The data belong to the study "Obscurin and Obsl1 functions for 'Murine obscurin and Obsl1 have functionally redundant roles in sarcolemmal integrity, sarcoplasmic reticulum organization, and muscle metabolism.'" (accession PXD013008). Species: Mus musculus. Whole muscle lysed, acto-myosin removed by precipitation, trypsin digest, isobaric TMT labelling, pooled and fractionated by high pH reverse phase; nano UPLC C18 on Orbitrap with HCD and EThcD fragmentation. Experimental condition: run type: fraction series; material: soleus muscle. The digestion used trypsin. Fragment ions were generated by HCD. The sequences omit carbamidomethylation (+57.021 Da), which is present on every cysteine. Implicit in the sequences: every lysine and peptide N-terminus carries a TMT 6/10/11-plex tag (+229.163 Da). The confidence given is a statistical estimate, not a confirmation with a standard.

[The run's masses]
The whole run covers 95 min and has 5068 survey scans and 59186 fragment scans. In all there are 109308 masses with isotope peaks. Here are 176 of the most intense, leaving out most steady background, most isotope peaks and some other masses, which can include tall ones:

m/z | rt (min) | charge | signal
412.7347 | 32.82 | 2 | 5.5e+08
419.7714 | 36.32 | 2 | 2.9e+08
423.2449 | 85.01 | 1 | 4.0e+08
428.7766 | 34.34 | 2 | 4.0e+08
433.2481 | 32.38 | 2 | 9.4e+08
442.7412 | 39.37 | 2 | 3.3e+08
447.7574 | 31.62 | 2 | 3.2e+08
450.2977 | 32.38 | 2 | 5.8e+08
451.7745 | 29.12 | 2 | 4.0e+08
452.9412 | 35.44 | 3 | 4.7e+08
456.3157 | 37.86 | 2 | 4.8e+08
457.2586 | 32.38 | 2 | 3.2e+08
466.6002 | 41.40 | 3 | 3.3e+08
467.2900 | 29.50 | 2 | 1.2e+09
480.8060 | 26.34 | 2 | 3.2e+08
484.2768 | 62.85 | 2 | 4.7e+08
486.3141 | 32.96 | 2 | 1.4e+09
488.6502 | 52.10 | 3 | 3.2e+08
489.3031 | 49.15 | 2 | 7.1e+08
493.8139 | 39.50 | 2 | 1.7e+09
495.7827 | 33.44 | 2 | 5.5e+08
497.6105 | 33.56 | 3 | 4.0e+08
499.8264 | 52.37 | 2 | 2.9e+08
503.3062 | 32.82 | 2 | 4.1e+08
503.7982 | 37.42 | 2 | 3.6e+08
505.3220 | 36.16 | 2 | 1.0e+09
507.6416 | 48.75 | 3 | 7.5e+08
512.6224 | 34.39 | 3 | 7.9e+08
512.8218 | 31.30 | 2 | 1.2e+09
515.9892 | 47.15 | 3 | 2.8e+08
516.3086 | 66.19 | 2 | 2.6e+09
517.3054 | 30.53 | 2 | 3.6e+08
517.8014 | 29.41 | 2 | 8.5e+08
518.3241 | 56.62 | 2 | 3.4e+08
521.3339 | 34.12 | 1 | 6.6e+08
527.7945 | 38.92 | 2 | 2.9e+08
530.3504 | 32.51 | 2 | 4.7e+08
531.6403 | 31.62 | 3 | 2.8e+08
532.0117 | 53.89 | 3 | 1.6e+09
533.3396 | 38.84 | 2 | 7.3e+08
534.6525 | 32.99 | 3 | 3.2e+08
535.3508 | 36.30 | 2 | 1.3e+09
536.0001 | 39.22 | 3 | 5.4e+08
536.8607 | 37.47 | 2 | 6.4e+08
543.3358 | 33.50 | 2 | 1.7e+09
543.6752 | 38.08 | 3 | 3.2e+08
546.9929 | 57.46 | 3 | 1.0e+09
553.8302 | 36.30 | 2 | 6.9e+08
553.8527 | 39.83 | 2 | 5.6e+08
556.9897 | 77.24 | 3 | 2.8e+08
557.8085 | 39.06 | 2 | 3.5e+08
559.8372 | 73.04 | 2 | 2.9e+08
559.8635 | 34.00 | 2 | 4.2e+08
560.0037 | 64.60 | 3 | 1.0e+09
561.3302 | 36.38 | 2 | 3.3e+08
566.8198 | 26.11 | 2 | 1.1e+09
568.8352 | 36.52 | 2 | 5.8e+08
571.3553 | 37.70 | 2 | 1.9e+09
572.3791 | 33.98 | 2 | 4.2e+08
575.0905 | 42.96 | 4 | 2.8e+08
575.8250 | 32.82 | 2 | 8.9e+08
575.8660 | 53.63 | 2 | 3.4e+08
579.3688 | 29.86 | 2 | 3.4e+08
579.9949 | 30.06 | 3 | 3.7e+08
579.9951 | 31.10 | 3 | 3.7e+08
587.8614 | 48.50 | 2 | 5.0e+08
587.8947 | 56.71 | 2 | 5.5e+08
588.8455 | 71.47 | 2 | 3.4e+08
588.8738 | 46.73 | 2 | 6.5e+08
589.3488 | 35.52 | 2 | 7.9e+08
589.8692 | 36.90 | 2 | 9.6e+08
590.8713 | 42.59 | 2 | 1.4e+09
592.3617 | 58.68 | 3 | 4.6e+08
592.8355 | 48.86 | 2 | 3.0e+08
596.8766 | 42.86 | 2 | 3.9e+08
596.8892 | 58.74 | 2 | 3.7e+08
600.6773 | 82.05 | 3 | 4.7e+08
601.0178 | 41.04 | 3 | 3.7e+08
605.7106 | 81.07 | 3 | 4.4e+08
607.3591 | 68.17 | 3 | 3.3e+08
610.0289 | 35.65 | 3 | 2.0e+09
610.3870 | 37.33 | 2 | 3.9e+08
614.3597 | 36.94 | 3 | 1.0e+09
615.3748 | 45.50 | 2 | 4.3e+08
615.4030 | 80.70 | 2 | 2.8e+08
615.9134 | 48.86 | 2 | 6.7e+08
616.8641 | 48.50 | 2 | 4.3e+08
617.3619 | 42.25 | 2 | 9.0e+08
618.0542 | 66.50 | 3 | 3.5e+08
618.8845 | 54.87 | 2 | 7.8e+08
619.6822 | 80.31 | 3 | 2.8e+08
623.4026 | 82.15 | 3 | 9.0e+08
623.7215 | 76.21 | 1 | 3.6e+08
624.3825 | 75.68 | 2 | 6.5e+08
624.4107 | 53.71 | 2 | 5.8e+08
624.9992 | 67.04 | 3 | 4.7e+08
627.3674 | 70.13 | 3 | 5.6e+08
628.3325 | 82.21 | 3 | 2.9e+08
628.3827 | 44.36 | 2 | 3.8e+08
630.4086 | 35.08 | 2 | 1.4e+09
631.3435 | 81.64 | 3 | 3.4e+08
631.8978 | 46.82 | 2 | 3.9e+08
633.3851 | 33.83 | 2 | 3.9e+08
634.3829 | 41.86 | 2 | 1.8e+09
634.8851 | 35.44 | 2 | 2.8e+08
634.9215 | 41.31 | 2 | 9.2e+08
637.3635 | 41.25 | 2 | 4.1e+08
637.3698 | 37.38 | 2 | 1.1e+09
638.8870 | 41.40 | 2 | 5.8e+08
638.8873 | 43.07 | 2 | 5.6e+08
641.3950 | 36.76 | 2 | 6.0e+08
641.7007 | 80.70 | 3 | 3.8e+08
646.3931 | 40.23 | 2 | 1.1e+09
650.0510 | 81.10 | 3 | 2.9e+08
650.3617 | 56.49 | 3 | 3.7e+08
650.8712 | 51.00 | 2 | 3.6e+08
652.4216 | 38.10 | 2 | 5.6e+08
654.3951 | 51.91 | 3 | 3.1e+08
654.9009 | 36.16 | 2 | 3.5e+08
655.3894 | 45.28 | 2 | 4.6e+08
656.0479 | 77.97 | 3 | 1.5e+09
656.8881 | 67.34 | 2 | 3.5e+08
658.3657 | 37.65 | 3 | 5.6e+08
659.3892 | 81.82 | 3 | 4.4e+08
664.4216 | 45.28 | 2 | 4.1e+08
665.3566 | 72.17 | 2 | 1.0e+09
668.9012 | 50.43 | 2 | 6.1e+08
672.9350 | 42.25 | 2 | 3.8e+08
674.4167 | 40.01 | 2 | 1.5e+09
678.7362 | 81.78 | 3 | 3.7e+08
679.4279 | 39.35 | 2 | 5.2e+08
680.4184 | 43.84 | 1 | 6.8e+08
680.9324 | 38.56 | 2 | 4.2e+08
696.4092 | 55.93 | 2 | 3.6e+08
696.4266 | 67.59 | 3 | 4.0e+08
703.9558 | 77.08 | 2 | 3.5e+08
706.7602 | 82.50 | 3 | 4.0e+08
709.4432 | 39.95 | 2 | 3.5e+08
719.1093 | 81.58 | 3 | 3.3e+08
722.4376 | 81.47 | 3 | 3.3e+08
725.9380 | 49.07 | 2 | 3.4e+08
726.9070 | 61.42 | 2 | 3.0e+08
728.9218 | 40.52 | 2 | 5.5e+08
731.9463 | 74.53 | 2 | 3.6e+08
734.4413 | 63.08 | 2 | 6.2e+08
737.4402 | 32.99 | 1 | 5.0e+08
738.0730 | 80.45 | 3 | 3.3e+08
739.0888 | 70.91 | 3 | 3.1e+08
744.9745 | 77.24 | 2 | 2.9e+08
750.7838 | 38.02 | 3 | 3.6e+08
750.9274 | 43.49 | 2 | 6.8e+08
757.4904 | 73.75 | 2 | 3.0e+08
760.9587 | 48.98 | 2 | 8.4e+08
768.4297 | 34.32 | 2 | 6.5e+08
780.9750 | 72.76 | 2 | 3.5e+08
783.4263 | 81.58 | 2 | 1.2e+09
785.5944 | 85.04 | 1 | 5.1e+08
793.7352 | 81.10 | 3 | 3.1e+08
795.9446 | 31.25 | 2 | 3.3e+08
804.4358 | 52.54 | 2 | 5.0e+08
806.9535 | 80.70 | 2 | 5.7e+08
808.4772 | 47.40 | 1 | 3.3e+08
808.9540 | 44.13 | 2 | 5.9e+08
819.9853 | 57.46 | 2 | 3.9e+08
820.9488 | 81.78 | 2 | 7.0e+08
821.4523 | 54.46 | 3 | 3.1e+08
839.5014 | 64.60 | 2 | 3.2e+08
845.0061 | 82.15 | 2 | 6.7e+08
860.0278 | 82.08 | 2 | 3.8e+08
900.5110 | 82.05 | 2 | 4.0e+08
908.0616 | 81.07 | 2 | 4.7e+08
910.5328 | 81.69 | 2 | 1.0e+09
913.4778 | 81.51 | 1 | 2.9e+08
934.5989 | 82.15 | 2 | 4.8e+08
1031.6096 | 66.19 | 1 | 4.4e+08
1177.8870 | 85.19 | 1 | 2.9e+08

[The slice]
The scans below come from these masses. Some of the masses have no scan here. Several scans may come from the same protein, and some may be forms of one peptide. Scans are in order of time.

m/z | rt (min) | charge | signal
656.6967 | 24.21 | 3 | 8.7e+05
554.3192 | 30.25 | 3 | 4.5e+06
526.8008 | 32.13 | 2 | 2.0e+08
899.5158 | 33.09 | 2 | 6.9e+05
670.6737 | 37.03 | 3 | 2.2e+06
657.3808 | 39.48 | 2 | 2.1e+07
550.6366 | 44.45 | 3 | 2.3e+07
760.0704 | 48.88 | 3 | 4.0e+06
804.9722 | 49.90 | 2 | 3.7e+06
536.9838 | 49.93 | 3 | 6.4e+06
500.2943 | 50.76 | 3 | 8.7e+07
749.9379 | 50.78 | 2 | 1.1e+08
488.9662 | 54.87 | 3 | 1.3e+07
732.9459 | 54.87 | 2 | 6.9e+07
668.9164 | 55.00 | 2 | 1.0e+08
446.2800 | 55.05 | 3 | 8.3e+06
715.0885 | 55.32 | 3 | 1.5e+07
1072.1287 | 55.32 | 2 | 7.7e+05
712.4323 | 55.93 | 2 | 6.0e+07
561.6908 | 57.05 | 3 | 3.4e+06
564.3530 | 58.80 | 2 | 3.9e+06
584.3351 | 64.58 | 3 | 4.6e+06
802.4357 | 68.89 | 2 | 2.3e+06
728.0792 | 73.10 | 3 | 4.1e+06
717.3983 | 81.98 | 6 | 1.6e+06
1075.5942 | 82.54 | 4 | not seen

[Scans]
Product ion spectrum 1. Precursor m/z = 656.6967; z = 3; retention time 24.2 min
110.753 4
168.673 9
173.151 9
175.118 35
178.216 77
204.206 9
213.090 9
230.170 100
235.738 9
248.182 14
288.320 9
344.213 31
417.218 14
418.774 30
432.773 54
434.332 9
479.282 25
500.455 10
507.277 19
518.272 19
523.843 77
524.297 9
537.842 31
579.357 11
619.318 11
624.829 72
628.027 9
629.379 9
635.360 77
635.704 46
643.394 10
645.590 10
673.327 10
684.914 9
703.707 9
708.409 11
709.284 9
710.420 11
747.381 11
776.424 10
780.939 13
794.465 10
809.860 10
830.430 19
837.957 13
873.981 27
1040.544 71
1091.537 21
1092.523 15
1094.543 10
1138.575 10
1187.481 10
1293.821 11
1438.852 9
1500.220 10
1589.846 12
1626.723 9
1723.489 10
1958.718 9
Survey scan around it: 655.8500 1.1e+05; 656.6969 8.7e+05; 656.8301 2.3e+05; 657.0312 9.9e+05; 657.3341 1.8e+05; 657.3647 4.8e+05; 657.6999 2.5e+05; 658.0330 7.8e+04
Identified fragments: 175.118 y1 +R, 417.218 y4 +GNA, 518.272 y5 +T, 619.318 y6 +T, 747.381 y7 +Q, 344.213 b1 +N, 507.277 b2 +Y, 432.773 b3++ +K, 537.842 b5++ +PI, 776.424 b9++, 479.282 a2, 230.170 whole tag
Suggested sequence: NYKPIM(ox)QTTGNAR, confident, 99%
Protein: Neutral cholesterol ester hydrolase 1 (Nceh1, Q8BLF1)

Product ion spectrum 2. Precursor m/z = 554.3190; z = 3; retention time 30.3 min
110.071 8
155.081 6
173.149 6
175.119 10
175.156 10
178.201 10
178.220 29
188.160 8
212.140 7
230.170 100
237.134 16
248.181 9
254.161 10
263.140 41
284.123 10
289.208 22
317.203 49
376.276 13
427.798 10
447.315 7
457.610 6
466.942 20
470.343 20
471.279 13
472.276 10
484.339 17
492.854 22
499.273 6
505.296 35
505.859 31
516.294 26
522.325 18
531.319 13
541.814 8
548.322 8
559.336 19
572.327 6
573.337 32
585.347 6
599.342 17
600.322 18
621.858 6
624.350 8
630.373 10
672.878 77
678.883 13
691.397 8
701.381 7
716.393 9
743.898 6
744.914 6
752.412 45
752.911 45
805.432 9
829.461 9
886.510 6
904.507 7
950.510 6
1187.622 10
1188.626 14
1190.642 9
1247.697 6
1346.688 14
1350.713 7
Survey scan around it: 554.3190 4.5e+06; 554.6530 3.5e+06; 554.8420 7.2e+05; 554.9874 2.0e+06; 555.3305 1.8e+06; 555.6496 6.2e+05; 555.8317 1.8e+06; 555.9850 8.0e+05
Identified fragments: 263.140 y2 +PF, 516.294 y4 +PR, 531.319 y7++ +TSK, 1247.697 y9 +GE, 624.350 y9++, 672.878 y10++ +P, 317.203 b1 +S, 471.279 b3 +PG, 600.322 b4 +E, 573.337 b7++ +TSK, 621.858 b8++ +P, 499.273 y4-NH3, 472.276 y6-NH3++, 691.397 b9-NH3++, 289.208 a1, 572.327 a4, 548.322 prec-H2O+++, 284.123 internal PGE, 829.461 internal PGETSK, 230.170 whole tag
Suggested sequence: SPGETSKPRPF, confident, 99%
Protein: NSFL1 cofactor p47 (Nsfl1c, Q9CZ44)

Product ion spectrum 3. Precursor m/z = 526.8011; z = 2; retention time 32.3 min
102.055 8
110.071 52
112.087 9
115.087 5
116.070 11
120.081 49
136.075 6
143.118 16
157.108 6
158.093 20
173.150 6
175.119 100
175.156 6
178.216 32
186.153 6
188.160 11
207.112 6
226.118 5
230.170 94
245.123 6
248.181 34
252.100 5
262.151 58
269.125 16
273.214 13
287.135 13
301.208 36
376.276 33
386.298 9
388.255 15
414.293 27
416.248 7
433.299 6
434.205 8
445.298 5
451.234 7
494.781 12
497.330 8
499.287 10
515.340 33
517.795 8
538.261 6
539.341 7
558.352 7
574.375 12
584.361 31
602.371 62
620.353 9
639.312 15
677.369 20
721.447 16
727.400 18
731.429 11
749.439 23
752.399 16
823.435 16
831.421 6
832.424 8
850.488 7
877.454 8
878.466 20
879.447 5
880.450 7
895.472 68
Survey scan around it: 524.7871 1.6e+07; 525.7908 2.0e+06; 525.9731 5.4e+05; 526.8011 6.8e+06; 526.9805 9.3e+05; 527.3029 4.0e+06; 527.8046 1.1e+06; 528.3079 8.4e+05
Identified fragments: 175.119 y1 +R, 451.234 y3 +FE, 538.261 y4 +S, 639.312 y5 +T, 752.399 y6 +L, 301.208 b1 +A, 414.293 b2 +L, 515.340 b3 +T, 602.371 b4 +S, 749.439 b5 +F, 157.108 y1-H2O, 158.093 y1-NH3, 287.135 y2-NH3, 434.205 y3-NH3, 497.330 b3-H2O, 584.361 b4-H2O, 731.429 b5-H2O, 273.214 a1, 386.298 a2, 574.375 a4, 721.447 a5, 517.795 prec-H2O++, 102.055 E immonium, 112.087 R-NH3 immonium, 120.081 F immonium, 230.170 whole tag
Suggested sequence: ALTSFER, confident, 99%
Protein: Trifunctional enzyme subunit alpha, mitochondrial (Hadha, Q8BMS1)

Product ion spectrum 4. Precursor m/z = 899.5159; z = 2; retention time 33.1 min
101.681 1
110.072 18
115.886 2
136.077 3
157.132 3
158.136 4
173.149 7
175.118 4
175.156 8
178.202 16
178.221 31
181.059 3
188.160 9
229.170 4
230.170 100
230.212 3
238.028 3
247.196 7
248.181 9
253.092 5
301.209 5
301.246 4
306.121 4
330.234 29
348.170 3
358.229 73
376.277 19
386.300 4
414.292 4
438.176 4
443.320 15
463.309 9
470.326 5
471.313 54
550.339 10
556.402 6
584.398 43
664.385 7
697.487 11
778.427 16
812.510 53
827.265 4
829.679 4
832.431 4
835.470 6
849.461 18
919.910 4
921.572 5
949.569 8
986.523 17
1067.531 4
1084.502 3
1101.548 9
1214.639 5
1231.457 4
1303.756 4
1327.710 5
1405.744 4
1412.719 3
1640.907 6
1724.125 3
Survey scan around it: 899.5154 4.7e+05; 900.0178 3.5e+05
Identified fragments: 376.277 y1 +K, 463.309 y2 +S, 550.339 y3 +S, 664.385 y4 +N, 778.427 y5 +N, 849.461 y6 +A, 986.523 y7 +H, 1101.548 y8 +D, 1214.639 y9 +L, 1327.710 y10 +L, 358.229 b1 +Q, 471.313 b2 +L, 584.398 b3 +L, 697.487 b4 +L, 812.510 b5 +D, 949.569 b6 +H, 832.431 y6-NH3, 330.234 a1, 443.320 a2, 556.402 a3, 921.572 a6, 253.092 internal DH, 438.176 internal DHAN, 110.072 H immonium, 230.170 whole tag
Suggested sequence: QLLLDHANNSSK, confident, 99%
Protein: Trifunctional enzyme subunit alpha, mitochondrial (Hadha, Q8BMS1)

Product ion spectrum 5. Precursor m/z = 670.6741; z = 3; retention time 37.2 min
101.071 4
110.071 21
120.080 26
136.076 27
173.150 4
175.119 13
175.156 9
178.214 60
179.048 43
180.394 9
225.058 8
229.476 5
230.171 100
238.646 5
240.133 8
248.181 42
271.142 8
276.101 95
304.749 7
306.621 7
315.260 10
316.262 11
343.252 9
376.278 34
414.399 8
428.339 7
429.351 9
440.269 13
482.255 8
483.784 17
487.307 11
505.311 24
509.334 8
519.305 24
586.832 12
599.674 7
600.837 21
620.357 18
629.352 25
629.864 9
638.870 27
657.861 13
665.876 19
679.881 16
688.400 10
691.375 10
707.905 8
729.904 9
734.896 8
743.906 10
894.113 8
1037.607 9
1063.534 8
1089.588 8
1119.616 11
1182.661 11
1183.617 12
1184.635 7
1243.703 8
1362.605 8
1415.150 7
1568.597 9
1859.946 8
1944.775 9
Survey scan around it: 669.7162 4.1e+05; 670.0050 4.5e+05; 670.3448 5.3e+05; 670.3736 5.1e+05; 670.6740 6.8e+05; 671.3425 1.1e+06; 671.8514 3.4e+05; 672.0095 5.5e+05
Identified fragments: 179.048 y1 +C, 276.101 y2 +P, 440.269 b3++ +KYE, 483.784 b4++ +S, 1037.607 b5 +A, 519.305 b5++, 600.837 b6++ +Y, 629.352 b7++ +G, 679.881 b8++ +T, 743.906 b9++ +Q, 1182.661 b6-H2O, 1183.617 b6-NH3, 734.896 b9-H2O++, 101.071 Q immonium, 120.080 F immonium, 136.076 Y immonium, 230.171 whole tag
Suggested sequence: KYESAYGTQFTPC, confident, 99%
Protein: Trifunctional enzyme subunit alpha, mitochondrial (Hadha, Q8BMS1)

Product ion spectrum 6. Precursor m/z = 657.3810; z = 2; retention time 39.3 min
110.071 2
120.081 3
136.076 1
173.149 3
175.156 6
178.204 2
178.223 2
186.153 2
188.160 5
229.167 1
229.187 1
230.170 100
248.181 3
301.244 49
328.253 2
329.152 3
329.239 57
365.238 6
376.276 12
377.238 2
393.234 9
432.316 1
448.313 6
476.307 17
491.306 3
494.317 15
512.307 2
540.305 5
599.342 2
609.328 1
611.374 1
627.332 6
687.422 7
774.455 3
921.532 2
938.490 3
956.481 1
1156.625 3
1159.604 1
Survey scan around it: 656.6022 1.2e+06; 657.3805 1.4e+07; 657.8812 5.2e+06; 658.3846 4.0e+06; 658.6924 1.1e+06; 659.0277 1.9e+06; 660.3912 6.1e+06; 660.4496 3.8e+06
Identified fragments: 376.276 y1 +K, 491.306 y2 +D, 687.422 y4 +PV, 774.455 y5 +S, 921.532 y6 +F, 393.234 b1 +Y, 540.305 b2 +F, 627.332 b3 +S, 938.490 b6 +PVD, 609.328 b3-H2O, 365.238 a1, 512.307 a2, 599.342 a3, 120.081 F immonium, 136.076 Y immonium, 230.170 whole tag
Suggested sequence: YFSPVDK, confident, 99%
Protein: Trifunctional enzyme subunit alpha, mitochondrial (Hadha, Q8BMS1)

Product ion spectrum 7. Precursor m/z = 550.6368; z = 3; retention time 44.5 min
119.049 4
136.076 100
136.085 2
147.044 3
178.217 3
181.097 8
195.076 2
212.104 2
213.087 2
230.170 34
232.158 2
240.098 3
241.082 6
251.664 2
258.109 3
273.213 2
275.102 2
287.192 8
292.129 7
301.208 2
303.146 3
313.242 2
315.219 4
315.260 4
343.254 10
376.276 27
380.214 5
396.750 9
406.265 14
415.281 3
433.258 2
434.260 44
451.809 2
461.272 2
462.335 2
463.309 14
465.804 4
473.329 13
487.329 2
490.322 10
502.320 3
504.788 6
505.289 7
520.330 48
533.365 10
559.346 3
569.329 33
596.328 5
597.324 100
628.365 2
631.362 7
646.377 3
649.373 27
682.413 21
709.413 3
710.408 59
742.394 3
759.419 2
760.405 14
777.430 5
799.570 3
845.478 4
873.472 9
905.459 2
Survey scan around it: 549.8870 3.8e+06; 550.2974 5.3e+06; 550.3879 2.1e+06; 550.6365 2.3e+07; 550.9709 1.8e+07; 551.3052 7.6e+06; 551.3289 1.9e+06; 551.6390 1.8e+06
Identified fragments: 376.276 y1 +K, 463.309 y2 +S, 232.158 y2++, 520.330 y3 +G, 649.373 y4 +E, 777.430 y5 +Q, 287.192 b1 +G, 434.260 b2 +F, 597.324 b3 +Y, 710.408 b4 +I, 873.472 b5 +Y, 502.320 y3-H2O, 251.664 y3-H2O++, 631.362 y4-H2O, 759.419 y5-H2O, 760.405 y5-NH3, 380.214 y5-H2O++, 406.265 a2, 569.329 a3, 682.413 a4, 845.478 a5, 240.098 internal QE-H2O, 258.109 internal QE, 292.129 internal YQ, 136.076 Y immonium, 230.170 whole tag
Suggested sequence: GFYIYQEGSK, confident, 99%
Protein: Trifunctional enzyme subunit alpha, mitochondrial (Hadha, Q8BMS1)

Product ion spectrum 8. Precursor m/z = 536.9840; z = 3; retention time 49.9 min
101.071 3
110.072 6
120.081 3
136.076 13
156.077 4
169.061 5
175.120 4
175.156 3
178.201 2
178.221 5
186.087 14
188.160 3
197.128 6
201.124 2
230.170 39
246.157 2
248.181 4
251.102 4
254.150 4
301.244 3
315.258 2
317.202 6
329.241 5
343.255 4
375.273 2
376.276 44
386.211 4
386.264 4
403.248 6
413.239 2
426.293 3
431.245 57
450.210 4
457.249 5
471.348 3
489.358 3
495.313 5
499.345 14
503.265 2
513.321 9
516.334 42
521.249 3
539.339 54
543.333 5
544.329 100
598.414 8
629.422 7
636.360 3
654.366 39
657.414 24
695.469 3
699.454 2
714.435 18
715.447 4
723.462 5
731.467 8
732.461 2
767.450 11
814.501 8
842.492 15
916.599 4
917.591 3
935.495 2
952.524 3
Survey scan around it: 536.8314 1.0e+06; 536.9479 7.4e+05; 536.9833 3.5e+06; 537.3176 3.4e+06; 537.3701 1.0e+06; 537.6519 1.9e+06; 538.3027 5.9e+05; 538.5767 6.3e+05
Identified fragments: 376.276 y1 +K, 539.339 y2 +Y, 654.366 y3 +D, 767.450 y4 +L, 952.524 y6 +GQ, 317.202 b1 +S, 431.245 b2 +N, 544.329 b3 +L, 657.414 b4 +I, 714.435 b5 +G, 842.492 b6 +Q, 636.360 y3-H2O, 413.239 b2-H2O, 403.248 a2, 516.334 a3, 629.422 a4, 814.501 a6, 186.087 internal GQ, 101.071 Q immonium, 136.076 Y immonium, 230.170 whole tag
Suggested sequence: SNLIGQLDYK, confident, 99%
Protein: Trifunctional enzyme subunit alpha, mitochondrial (Hadha, Q8BMS1)

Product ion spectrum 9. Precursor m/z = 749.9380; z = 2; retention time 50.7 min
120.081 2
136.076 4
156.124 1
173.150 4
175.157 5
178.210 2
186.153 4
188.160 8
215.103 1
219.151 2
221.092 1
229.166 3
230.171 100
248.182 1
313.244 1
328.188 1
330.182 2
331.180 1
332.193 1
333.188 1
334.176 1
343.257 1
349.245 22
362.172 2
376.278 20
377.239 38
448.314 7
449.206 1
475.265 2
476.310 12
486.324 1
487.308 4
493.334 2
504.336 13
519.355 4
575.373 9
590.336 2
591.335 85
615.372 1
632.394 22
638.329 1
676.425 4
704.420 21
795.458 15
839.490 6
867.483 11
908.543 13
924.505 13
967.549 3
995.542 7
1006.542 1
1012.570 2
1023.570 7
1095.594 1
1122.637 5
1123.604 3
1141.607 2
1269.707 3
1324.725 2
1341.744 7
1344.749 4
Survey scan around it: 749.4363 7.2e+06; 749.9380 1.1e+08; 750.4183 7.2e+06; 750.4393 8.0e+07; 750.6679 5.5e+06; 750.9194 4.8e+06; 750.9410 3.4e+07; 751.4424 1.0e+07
Identified fragments: 376.278 y1 +K, 504.336 y2 +Q, 575.373 y3 +A, 632.394 y4 +G, 795.458 y5 +Y, 908.543 y6 +L, 1023.570 y7 +D, 1122.637 y8 +V, 377.239 b1 +F, 476.310 b2 +V, 591.335 b3 +D, 704.420 b4 +L, 867.483 b5 +Y, 924.505 b6 +G, 995.542 b7 +A, 1123.604 b8 +Q, 486.324 y2-H2O, 487.308 y2-NH3, 615.372 y4-NH3, 1006.542 y7-NH3, 349.245 a1, 448.314 a2, 676.425 a4, 839.490 a5, 967.549 a7, 215.103 internal VD, 221.092 internal YG, 328.188 internal VDL, 334.176 internal LYG, 449.206 internal DLYG, 120.081 F immonium, 136.076 Y immonium, 230.171 whole tag
Suggested sequence: FVDLYGAQK, confident, 99%
Protein: Trifunctional enzyme subunit alpha, mitochondrial (Hadha, Q8BMS1)

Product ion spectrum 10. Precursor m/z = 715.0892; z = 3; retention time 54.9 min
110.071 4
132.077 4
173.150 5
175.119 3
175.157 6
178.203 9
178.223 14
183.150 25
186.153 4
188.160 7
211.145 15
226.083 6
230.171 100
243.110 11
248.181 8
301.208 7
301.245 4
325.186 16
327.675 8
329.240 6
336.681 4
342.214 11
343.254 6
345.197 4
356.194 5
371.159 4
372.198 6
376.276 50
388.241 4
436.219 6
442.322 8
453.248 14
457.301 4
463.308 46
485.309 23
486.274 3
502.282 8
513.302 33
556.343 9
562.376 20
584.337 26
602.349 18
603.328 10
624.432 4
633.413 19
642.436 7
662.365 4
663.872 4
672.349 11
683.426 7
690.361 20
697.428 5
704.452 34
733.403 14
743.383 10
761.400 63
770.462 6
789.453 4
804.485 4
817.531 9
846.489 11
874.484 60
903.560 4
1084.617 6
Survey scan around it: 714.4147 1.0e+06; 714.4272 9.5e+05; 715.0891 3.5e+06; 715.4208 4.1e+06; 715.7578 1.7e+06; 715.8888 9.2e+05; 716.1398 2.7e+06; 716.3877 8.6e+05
Identified fragments: 376.276 y1 +K, 463.308 y2 +S, 562.376 y3 +V, 633.413 y4 +A, 704.452 y5 +A, 817.531 y6 +I, 301.208 b1 +A, 388.241 b2 +S, 502.282 b3 +N, 603.328 b4 +T, 690.361 b5 +S, 761.400 b6 +A, 874.484 b7 +L, 1084.617 b9 +PI, 672.349 b5-H2O, 743.383 b6-H2O, 662.365 a5, 733.403 a6, 846.489 a7, 183.150 internal LP-CO, 211.145 internal LP, 243.110 internal NQ, 325.186 internal PIN, 356.194 internal INQ, 453.248 internal PINQ, 230.171 whole tag
Suggested sequence: ASNTSALPINQIAAVSK, confident, 99%
Protein: Trifunctional enzyme subunit alpha, mitochondrial (Hadha, Q8BMS1)

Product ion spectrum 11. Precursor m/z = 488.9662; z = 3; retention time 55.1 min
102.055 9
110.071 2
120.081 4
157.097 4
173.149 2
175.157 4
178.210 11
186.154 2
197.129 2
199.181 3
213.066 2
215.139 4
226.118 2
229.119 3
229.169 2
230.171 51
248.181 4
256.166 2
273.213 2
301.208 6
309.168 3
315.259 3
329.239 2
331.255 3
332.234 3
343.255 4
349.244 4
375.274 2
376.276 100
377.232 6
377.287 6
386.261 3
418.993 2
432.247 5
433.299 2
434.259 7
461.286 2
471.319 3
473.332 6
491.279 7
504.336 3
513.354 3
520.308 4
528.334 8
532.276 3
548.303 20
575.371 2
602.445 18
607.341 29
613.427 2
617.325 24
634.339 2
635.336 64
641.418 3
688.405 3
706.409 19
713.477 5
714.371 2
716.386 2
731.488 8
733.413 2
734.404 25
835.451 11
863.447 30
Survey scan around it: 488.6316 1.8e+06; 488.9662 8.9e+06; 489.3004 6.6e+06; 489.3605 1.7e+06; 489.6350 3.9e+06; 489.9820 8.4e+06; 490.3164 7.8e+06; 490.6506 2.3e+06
Identified fragments: 376.276 y1 +K, 602.445 y3 +LL, 731.488 y4 +E, 434.259 b2 +FG, 491.279 b3 +G, 548.303 b4 +G, 635.336 b5 +S, 734.404 b6 +V, 863.447 b7 +E, 713.477 y4-H2O, 617.325 b5-H2O, 716.386 b6-H2O, 349.244 a1, 520.308 a4, 607.341 a5, 706.409 a6, 835.451 a7, 229.119 internal VE, 102.055 E immonium, 120.081 F immonium, 230.171 whole tag
Suggested sequence: FGGGSVELLK, confident, 99%
Protein: Trifunctional enzyme subunit alpha, mitochondrial (Hadha, Q8BMS1)

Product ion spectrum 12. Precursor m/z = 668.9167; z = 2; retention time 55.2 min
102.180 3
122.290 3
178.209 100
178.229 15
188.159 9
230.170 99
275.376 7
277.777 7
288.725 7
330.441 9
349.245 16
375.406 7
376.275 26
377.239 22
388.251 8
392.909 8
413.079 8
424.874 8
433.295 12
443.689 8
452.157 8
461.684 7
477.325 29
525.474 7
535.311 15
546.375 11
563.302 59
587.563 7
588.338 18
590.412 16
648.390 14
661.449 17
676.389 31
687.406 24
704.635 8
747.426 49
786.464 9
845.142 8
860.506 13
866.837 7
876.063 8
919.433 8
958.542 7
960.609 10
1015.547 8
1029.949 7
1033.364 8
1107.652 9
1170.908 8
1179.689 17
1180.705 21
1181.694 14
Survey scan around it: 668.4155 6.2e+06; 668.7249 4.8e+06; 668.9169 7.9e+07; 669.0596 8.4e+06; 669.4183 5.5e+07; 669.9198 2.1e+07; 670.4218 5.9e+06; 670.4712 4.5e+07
Identified fragments: 376.275 y1 +K, 477.325 y2 +T, 590.412 y3 +L, 661.449 y4 +A, 960.609 y7 +GEL, 377.239 b1 +F, 563.302 b3 +GE, 676.389 b4 +L, 747.426 b5 +A, 860.506 b6 +L, 349.245 a1, 535.311 a3, 648.390 a4, 230.170 whole tag
Suggested sequence: FGELALTK, confident, 99%
Protein: Trifunctional enzyme subunit alpha, mitochondrial (Hadha, Q8BMS1)

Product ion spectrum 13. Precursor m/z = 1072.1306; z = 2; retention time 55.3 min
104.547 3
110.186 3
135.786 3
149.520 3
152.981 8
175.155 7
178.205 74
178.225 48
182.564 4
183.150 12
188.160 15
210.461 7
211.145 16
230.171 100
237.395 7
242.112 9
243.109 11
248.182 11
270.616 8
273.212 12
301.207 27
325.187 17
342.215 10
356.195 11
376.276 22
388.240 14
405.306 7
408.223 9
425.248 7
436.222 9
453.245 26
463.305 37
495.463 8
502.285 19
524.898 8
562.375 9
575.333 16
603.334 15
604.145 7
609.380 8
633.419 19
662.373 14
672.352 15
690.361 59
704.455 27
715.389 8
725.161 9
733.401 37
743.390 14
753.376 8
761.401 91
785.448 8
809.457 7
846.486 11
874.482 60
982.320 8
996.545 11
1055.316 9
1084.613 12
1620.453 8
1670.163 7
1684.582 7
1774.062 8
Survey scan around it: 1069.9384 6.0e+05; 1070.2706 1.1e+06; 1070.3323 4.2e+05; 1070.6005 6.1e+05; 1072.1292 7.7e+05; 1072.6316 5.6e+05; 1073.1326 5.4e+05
Same neutral mass as scan 10, at another charge and at about the same time. The peaks in common include that scan's b6, b7, b9, y1, y2, y3, y4 and y5.
Identified fragments: 376.276 y1 +K, 463.305 y2 +S, 562.375 y3 +V, 633.419 y4 +A, 704.455 y5 +A, 301.207 b1 +A, 388.240 b2 +S, 502.285 b3 +N, 603.334 b4 +T, 690.361 b5 +S, 761.401 b6 +A, 874.482 b7 +L, 1084.613 b9 +PI, 672.352 b5-H2O, 743.390 b6-H2O, 273.212 a1, 575.333 a4, 662.373 a5, 733.401 a6, 846.486 a7, 183.150 internal LP-CO, 211.145 internal LP, 243.109 internal NQ, 325.187 internal PIN, 356.195 internal INQ, 453.245 internal PINQ, 230.171 whole tag
Suggested sequence: ASNTSALPINQIAAVSK, confident, 99%
Protein: Trifunctional enzyme subunit alpha, mitochondrial (Hadha, Q8BMS1)

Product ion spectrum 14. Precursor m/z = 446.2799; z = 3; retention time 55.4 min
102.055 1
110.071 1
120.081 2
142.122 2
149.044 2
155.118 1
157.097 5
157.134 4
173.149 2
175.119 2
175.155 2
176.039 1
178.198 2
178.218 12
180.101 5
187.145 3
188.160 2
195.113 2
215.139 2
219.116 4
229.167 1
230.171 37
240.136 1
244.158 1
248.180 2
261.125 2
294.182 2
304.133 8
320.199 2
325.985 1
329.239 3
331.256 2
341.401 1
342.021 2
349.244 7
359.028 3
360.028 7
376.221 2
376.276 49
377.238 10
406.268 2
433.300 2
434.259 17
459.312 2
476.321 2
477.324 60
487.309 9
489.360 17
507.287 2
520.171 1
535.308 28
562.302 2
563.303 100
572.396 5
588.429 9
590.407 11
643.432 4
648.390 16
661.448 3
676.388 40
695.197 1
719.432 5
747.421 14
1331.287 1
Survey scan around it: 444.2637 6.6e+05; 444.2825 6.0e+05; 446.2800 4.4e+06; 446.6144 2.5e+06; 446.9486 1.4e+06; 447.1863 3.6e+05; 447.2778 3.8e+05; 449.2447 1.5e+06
The same neutral mass as scan 12, in a different charge state and at about the same time. Recurring here: that scan's b1, b3, b4, b5, y1, y2, y3 and y4.
Identified fragments: 376.276 y1 +K, 477.324 y2 +T, 590.407 y3 +L, 661.448 y4 +A, 377.238 b1 +F, 434.259 b2 +G, 563.303 b3 +E, 676.388 b4 +L, 747.421 b5 +A, 459.312 y2-H2O, 572.396 y3-H2O, 643.432 y4-H2O, 349.244 a1, 406.268 a2, 535.308 a3, 648.390 a4, 719.432 a5, 187.145 internal LT-CO, 215.139 internal LT, 102.055 E immonium, 120.081 F immonium, 230.171 whole tag
Suggested sequence: FGELALTK, confident, 99%
Protein: Trifunctional enzyme subunit alpha, mitochondrial (Hadha, Q8BMS1)

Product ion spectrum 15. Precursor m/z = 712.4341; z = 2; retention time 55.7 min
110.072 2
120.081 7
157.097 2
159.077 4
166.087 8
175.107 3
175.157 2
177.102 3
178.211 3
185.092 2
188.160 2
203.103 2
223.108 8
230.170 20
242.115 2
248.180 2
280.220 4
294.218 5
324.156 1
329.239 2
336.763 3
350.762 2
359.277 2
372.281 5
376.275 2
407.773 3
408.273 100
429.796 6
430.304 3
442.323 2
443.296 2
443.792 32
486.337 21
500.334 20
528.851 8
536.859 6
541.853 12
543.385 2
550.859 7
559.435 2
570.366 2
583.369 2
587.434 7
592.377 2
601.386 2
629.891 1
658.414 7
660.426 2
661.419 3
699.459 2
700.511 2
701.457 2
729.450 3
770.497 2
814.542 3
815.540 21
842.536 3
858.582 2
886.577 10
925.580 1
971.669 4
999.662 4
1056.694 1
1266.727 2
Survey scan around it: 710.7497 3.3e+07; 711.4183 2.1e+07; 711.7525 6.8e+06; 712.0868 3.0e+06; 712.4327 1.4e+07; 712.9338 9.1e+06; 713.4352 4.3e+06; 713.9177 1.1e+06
Identified fragments: 166.087 y1 +F, 223.108 y2 +G, 324.156 y3 +T, 587.434 b1 +K, 700.511 b2 +L, 815.540 b3 +D, 886.577 b4 +A, 443.792 b4++, 999.662 b5 +L, 500.334 b5++, 550.859 b6++ +T, 601.386 b7++ +T, 629.891 b8++ +G, 541.853 b6-H2O++, 592.377 b7-H2O++, 559.435 a1, 858.582 a4, 971.669 a5, 120.081 F immonium, 230.170 whole tag
Suggested sequence: KLDALTTGF, confident, 99%
Protein: Trifunctional enzyme subunit alpha, mitochondrial (Hadha, Q8BMS1)

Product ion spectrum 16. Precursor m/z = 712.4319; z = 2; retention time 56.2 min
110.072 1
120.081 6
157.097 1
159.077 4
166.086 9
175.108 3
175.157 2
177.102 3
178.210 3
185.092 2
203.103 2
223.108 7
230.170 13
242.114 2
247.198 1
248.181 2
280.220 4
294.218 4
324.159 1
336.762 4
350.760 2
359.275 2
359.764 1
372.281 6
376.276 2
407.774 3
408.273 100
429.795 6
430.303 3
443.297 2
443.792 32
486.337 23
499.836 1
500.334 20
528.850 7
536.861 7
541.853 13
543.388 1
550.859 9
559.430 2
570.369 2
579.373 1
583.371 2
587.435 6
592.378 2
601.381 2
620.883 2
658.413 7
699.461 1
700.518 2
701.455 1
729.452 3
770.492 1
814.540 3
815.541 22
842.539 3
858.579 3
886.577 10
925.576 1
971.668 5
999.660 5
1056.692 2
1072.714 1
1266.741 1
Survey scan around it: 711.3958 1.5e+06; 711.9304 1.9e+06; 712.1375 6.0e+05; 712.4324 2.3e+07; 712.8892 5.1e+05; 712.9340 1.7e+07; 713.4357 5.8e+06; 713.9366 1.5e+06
The same precursor as scan 15. Recurring here: scan 15's b4++, b5, b5++, b6++, b7++, y1, y2 and y3.
Identified fragments: 166.086 y1 +F, 223.108 y2 +G, 324.159 y3 +T, 700.518 b2 +KL, 815.541 b3 +D, 886.577 b4 +A, 443.792 b4++, 999.660 b5 +L, 500.334 b5++, 550.859 b6++ +T, 601.381 b7++ +T, 541.853 b6-H2O++, 592.378 b7-H2O++, 620.883 b8-H2O++, 559.430 a1, 858.579 a4, 971.668 a5, 120.081 F immonium, 230.170 whole tag
Suggested sequence: KLDALTTGF, confident, 99%
Protein: Trifunctional enzyme subunit alpha, mitochondrial (Hadha, Q8BMS1)

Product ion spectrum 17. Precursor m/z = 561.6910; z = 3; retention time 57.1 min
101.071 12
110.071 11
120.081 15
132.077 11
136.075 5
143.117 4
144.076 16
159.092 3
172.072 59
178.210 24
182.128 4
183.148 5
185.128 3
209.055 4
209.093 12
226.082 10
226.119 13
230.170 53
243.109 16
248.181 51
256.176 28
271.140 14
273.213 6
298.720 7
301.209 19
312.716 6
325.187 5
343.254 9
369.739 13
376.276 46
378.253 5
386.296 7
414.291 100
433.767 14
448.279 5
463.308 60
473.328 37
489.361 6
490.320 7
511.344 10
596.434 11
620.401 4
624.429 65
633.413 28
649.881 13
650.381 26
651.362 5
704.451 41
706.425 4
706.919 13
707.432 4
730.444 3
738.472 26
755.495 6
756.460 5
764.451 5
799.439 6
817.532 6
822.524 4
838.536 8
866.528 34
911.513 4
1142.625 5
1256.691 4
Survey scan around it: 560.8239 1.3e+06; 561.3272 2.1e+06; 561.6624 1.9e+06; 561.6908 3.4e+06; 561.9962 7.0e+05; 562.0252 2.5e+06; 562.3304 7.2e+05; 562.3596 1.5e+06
Against scan 10, the neutral mass is about 460.19 Da lighter. Shared peaks include that scan's b1, y1, y2, y4, y5 and y6. Shifted by that mass: scan 10's b7 to 414.291 (b2 here), b9 to 624.429 (b4 here).
Identified fragments: 376.276 y1 +K, 463.308 y2 +S, 633.413 y4 +AV, 704.451 y5 +A, 817.532 y6 +I, 301.209 b1 +A, 414.291 b2 +L, 511.344 b3 +P, 624.429 b4 +I, 738.472 b5 +N, 866.528 b6 +Q, 273.213 a1, 386.296 a2, 596.434 a4, 838.536 a6, 185.128 internal IA, 243.109 internal NQ, 325.187 internal PIN, 101.071 Q immonium, 230.170 whole tag
Suggested sequence: ALPINQIAAVSK, confident, 99%
Protein: Trifunctional enzyme subunit alpha, mitochondrial (Hadha, Q8BMS1)

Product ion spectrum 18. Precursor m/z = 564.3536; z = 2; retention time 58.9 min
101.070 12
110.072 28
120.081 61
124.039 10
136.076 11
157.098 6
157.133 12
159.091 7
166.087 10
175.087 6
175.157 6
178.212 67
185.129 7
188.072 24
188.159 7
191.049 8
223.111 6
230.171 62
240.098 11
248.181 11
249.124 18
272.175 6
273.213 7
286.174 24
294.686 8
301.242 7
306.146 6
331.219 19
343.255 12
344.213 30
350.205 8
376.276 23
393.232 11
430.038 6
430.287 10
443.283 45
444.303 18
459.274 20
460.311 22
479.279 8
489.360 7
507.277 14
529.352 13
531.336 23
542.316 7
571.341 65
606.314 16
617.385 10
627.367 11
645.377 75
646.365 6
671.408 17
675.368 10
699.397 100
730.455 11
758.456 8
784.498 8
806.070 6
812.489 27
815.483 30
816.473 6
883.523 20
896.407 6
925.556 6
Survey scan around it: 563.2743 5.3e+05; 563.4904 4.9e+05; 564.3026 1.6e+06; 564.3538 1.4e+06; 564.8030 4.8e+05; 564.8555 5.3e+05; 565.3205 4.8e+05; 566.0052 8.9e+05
Identified fragments: 784.498 y7, 344.213 b1 +N, 443.283 b2 +V, 571.341 b3 +Q, 699.397 b4 +Q, 812.489 b5 +L, 883.523 b6 +A, 671.408 a4, 101.070 Q immonium, 230.171 whole tag
Suggested sequence: NVQQLAIL, confident, 98%
Protein: Trifunctional enzyme subunit alpha, mitochondrial (Hadha, Q8BMS1)

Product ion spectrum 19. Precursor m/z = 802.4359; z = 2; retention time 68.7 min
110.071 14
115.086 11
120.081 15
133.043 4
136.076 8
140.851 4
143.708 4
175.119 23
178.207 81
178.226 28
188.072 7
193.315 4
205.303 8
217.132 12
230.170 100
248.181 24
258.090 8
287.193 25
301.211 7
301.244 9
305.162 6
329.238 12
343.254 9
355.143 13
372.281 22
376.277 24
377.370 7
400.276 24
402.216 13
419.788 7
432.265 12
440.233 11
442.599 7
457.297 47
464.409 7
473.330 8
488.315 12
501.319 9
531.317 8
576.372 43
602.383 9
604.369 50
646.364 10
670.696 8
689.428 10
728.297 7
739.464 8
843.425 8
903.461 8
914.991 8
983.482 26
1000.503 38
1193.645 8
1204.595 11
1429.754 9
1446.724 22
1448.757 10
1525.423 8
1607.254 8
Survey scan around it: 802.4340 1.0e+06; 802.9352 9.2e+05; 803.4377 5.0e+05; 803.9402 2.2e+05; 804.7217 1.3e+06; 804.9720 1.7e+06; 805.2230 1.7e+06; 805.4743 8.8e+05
Identified fragments: 175.119 y1 +R, 646.364 y6, 903.461 y8 +PC, 1000.503 y9 +P, 1204.595 y11 +GF, 287.193 b1 +G, 400.276 b2 +L, 457.297 b3 +G, 604.369 b4 +F, 1429.754 b12, 305.162 y2-NH3, 402.216 y3-NH3, 983.482 y9-NH3, 372.281 a2, 576.372 a4, 355.143 internal PPC, 120.081 F immonium, 133.043 C(cam) immonium, 230.170 whole tag
Suggested sequence: GLGFPPCLGGPFR, confident, 99%
Protein: Trifunctional enzyme subunit alpha, mitochondrial (Hadha, Q8BMS1)

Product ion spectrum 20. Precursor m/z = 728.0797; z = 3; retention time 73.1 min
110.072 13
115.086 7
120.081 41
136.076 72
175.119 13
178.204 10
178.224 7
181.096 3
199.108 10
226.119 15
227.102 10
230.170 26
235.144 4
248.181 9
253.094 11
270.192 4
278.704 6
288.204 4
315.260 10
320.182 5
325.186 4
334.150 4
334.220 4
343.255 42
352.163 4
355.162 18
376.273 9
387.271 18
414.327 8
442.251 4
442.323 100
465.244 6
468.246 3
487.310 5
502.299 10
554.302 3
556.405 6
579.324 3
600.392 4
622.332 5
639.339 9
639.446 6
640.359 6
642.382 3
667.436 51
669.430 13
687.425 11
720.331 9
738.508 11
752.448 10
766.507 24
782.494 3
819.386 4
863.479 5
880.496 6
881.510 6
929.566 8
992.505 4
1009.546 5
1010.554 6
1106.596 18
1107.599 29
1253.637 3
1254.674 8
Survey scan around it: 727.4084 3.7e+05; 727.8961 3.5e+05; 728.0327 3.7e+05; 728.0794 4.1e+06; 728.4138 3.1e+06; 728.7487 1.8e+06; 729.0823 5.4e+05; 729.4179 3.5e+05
Identified fragments: 175.119 y1 +R, 288.204 y2 +I, 387.271 y3 +V, 502.299 y4 +D, 320.182 y5++ +H, 752.448 y6 +I, 880.496 y7 +Q, 1009.546 y8 +E, 1106.596 y9 +P, 343.255 b1 +L, 442.323 b2 +V, 667.436 b4 +PQ, 766.507 b5 +V, 929.566 b6 +Y, 270.192 y2-H2O, 622.332 y5-NH3, 863.479 y7-NH3, 315.260 a1, 414.327 a2, 738.508 a5, 199.108 internal PE-CO, 226.119 internal PQ, 227.102 internal PE, 253.094 internal HD, 325.186 internal VPQ, 352.163 internal HDV, 355.162 internal PEQ, 465.244 internal IHDV, 468.246 internal PEQI, 720.331 internal PEQIHD, 110.072 H immonium, 120.081 F immonium, 136.076 Y immonium, 230.170 whole tag, 1010.554 y8 isotope
Suggested sequence: LVPQVYFPEQIHDVIR, confident, 99%
Protein: Neutral cholesterol ester hydrolase 1 (Nceh1, Q8BLF1)

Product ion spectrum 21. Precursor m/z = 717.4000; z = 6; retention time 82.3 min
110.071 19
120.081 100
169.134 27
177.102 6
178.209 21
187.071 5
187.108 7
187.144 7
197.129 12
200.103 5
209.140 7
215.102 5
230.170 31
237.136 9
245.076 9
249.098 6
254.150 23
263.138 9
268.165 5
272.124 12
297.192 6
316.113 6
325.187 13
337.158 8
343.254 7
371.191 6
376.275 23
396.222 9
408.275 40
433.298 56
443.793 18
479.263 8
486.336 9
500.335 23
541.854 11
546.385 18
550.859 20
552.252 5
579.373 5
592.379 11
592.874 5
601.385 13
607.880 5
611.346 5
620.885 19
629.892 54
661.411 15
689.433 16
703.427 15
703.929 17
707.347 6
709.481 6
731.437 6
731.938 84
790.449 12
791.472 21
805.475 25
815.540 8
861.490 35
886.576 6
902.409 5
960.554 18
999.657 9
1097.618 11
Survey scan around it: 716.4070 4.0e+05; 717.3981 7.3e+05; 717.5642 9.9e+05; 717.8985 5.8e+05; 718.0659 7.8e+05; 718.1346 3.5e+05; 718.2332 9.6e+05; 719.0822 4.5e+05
Relative to scan 15, the neutral mass is about 2875.50 Da heavier. The peaks in common include scan 15's b3, b4, b4++, b5, b5++, b6++, b7++ and b8++.
Identified fragments: 376.275 y1 +K, 433.298 y2 +G, 546.385 y3 +L, 661.411 y4 +D, 790.449 y5 +E, 861.490 y6 +A, 960.554 y7 +V, 1097.618 y8 +H, 815.540 b3 +KLD, 408.275 b3++, 886.576 b4 +A, 443.793 b4++, 999.657 b5 +L, 500.335 b5++, 550.859 b6++ +T, 601.385 b7++ +T, 629.892 b8++ +G, 703.427 b9++ +F, 731.938 b10++ +G, 805.475 b11++ +F, 541.854 b6-H2O++, 592.379 b7-H2O++, 592.874 b7-NH3++, 620.885 b8-H2O++, 169.134 internal PV-CO, 187.071 internal DA, 187.108 internal VD-CO, 197.129 internal PV, 200.103 internal AQ, 209.140 internal HV-CO, 215.102 internal VD, 237.136 internal HV, 245.076 internal DE, 254.150 internal PVG, 272.124 internal GVD, 316.113 internal ADE, 325.187 internal PVGA, 371.191 internal VGVD, 396.222 internal PVGAA, 110.071 H immonium, 120.081 F immonium, 230.170 whole tag, 703.929 b9++ isotope
Suggested sequence: KLDALTTGFGFPVGAATLADEVGVDVAQHVAEDLGK, fairly confident, 90%
Protein: Trifunctional enzyme subunit alpha, mitochondrial (Hadha, Q8BMS1)

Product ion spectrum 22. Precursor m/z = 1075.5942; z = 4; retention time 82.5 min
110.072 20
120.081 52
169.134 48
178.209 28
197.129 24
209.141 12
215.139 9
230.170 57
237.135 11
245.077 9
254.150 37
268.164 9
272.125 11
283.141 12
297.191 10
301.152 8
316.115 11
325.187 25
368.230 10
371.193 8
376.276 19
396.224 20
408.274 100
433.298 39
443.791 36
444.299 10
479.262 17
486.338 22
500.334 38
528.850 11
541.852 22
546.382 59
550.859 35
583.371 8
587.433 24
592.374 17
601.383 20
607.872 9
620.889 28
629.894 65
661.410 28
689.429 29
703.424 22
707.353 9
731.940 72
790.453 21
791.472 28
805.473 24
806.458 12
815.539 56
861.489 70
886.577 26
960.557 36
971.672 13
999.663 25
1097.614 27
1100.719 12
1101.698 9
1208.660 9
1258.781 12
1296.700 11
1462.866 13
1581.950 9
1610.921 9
The same neutral mass as scan 21, at another charge and at about the same time. The peaks in common include scan 21's y1, y2, y3, y4, y5, y6, y7 and y8.
Identified fragments: 376.276 y1 +K, 433.298 y2 +G, 546.382 y3 +L, 661.410 y4 +D, 790.453 y5 +E, 861.489 y6 +A, 960.557 y7 +V, 1097.614 y8 +H, 587.433 b1 +K, 815.539 b3 +LD, 408.274 b3++, 886.577 b4 +A, 443.791 b4++, 999.663 b5 +L, 500.334 b5++, 1100.719 b6 +T, 550.859 b6++, 601.383 b7++ +T, 1258.781 b8 +G, 629.894 b8++, 703.424 b9++ +F, 1462.866 b10 +G, 731.940 b10++, 805.473 b11++ +F, 1208.660 y9-NH3, 541.852 b6-H2O++, 592.374 b7-H2O++, 620.889 b8-H2O++, 971.672 a5, 169.134 internal PV-CO, 197.129 internal PV, 209.141 internal HV-CO, 215.139 internal LT, 237.135 internal HV, 245.077 internal DE, 254.150 internal PVG, 272.125 internal GVD, 301.152 internal GAAT, 316.115 internal ADE, 325.187 internal PVGA, 371.193 internal VGVD, 396.224 internal PVGAA, 110.072 H immonium, 120.081 F immonium, 230.170 whole tag
Suggested sequence: KLDALTTGFGFPVGAATLADEVGVDVAQHVAEDLGK, confident, 99%
Protein: Trifunctional enzyme subunit alpha, mitochondrial (Hadha, Q8BMS1)

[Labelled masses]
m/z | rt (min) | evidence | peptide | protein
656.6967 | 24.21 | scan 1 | NYKPIM(ox)QTTGNAR | Nceh1
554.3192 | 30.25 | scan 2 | SPGETSKPRPF | Nsfl1c
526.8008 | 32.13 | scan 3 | ALTSFER | Hadha
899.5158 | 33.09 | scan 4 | QLLLDHANNSSK | Hadha
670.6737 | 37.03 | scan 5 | KYESAYGTQFTPC | Hadha
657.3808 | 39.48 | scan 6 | YFSPVDK | Hadha
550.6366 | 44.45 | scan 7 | GFYIYQEGSK | Hadha
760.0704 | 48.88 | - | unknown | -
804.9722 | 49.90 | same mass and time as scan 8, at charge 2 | SNLIGQLDYK | Hadha
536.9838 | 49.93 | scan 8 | SNLIGQLDYK | Hadha
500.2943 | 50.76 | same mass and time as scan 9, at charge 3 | FVDLYGAQK | Hadha
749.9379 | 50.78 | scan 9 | FVDLYGAQK | Hadha
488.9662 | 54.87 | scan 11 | FGGGSVELLK | Hadha
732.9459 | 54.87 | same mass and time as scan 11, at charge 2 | FGGGSVELLK | Hadha
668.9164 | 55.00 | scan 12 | FGELALTK | Hadha
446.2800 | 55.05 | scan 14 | FGELALTK | Hadha
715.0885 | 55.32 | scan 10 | ASNTSALPINQIAAVSK | Hadha
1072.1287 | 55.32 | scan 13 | ASNTSALPINQIAAVSK | Hadha
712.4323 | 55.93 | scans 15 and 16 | KLDALTTGF | Hadha
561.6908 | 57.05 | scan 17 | ALPINQIAAVSK | Hadha
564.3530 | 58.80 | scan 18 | NVQQLAIL | Hadha
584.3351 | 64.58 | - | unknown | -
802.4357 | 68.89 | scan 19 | GLGFPPCLGGPFR | Hadha
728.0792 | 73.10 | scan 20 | LVPQVYFPEQIHDVIR | Nceh1
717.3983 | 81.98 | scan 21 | KLDALTTGFGFPVGAATLADEVGVDVAQHVAEDLGK | Hadha
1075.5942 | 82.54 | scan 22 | KLDALTTGFGFPVGAATLADEVGVDVAQHVAEDLGK | Hadha

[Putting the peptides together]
- Scans 1 and 20: 2 peptides of Neutral cholesterol ester hydrolase 1 (Nceh1, Q8BLF1). These scans cover residues 149-164 and 299-311 of its 408 residues.
- Scans 3, 4, 5, 6, 7, 8, 9, 10, 11, 12, 13, 14, 15, 16, 17, 18, 19, 21 and 22: 15 peptides of Trifunctional enzyme subunit alpha, mitochondrial (Hadha, Q8BMS1). These scans cover residues 327-334, 360-367, 416-422, 427-436, 473-489, 499-505, 570-605, 611-620, 635-644, 707-728 and 735-759 of its 763 residues.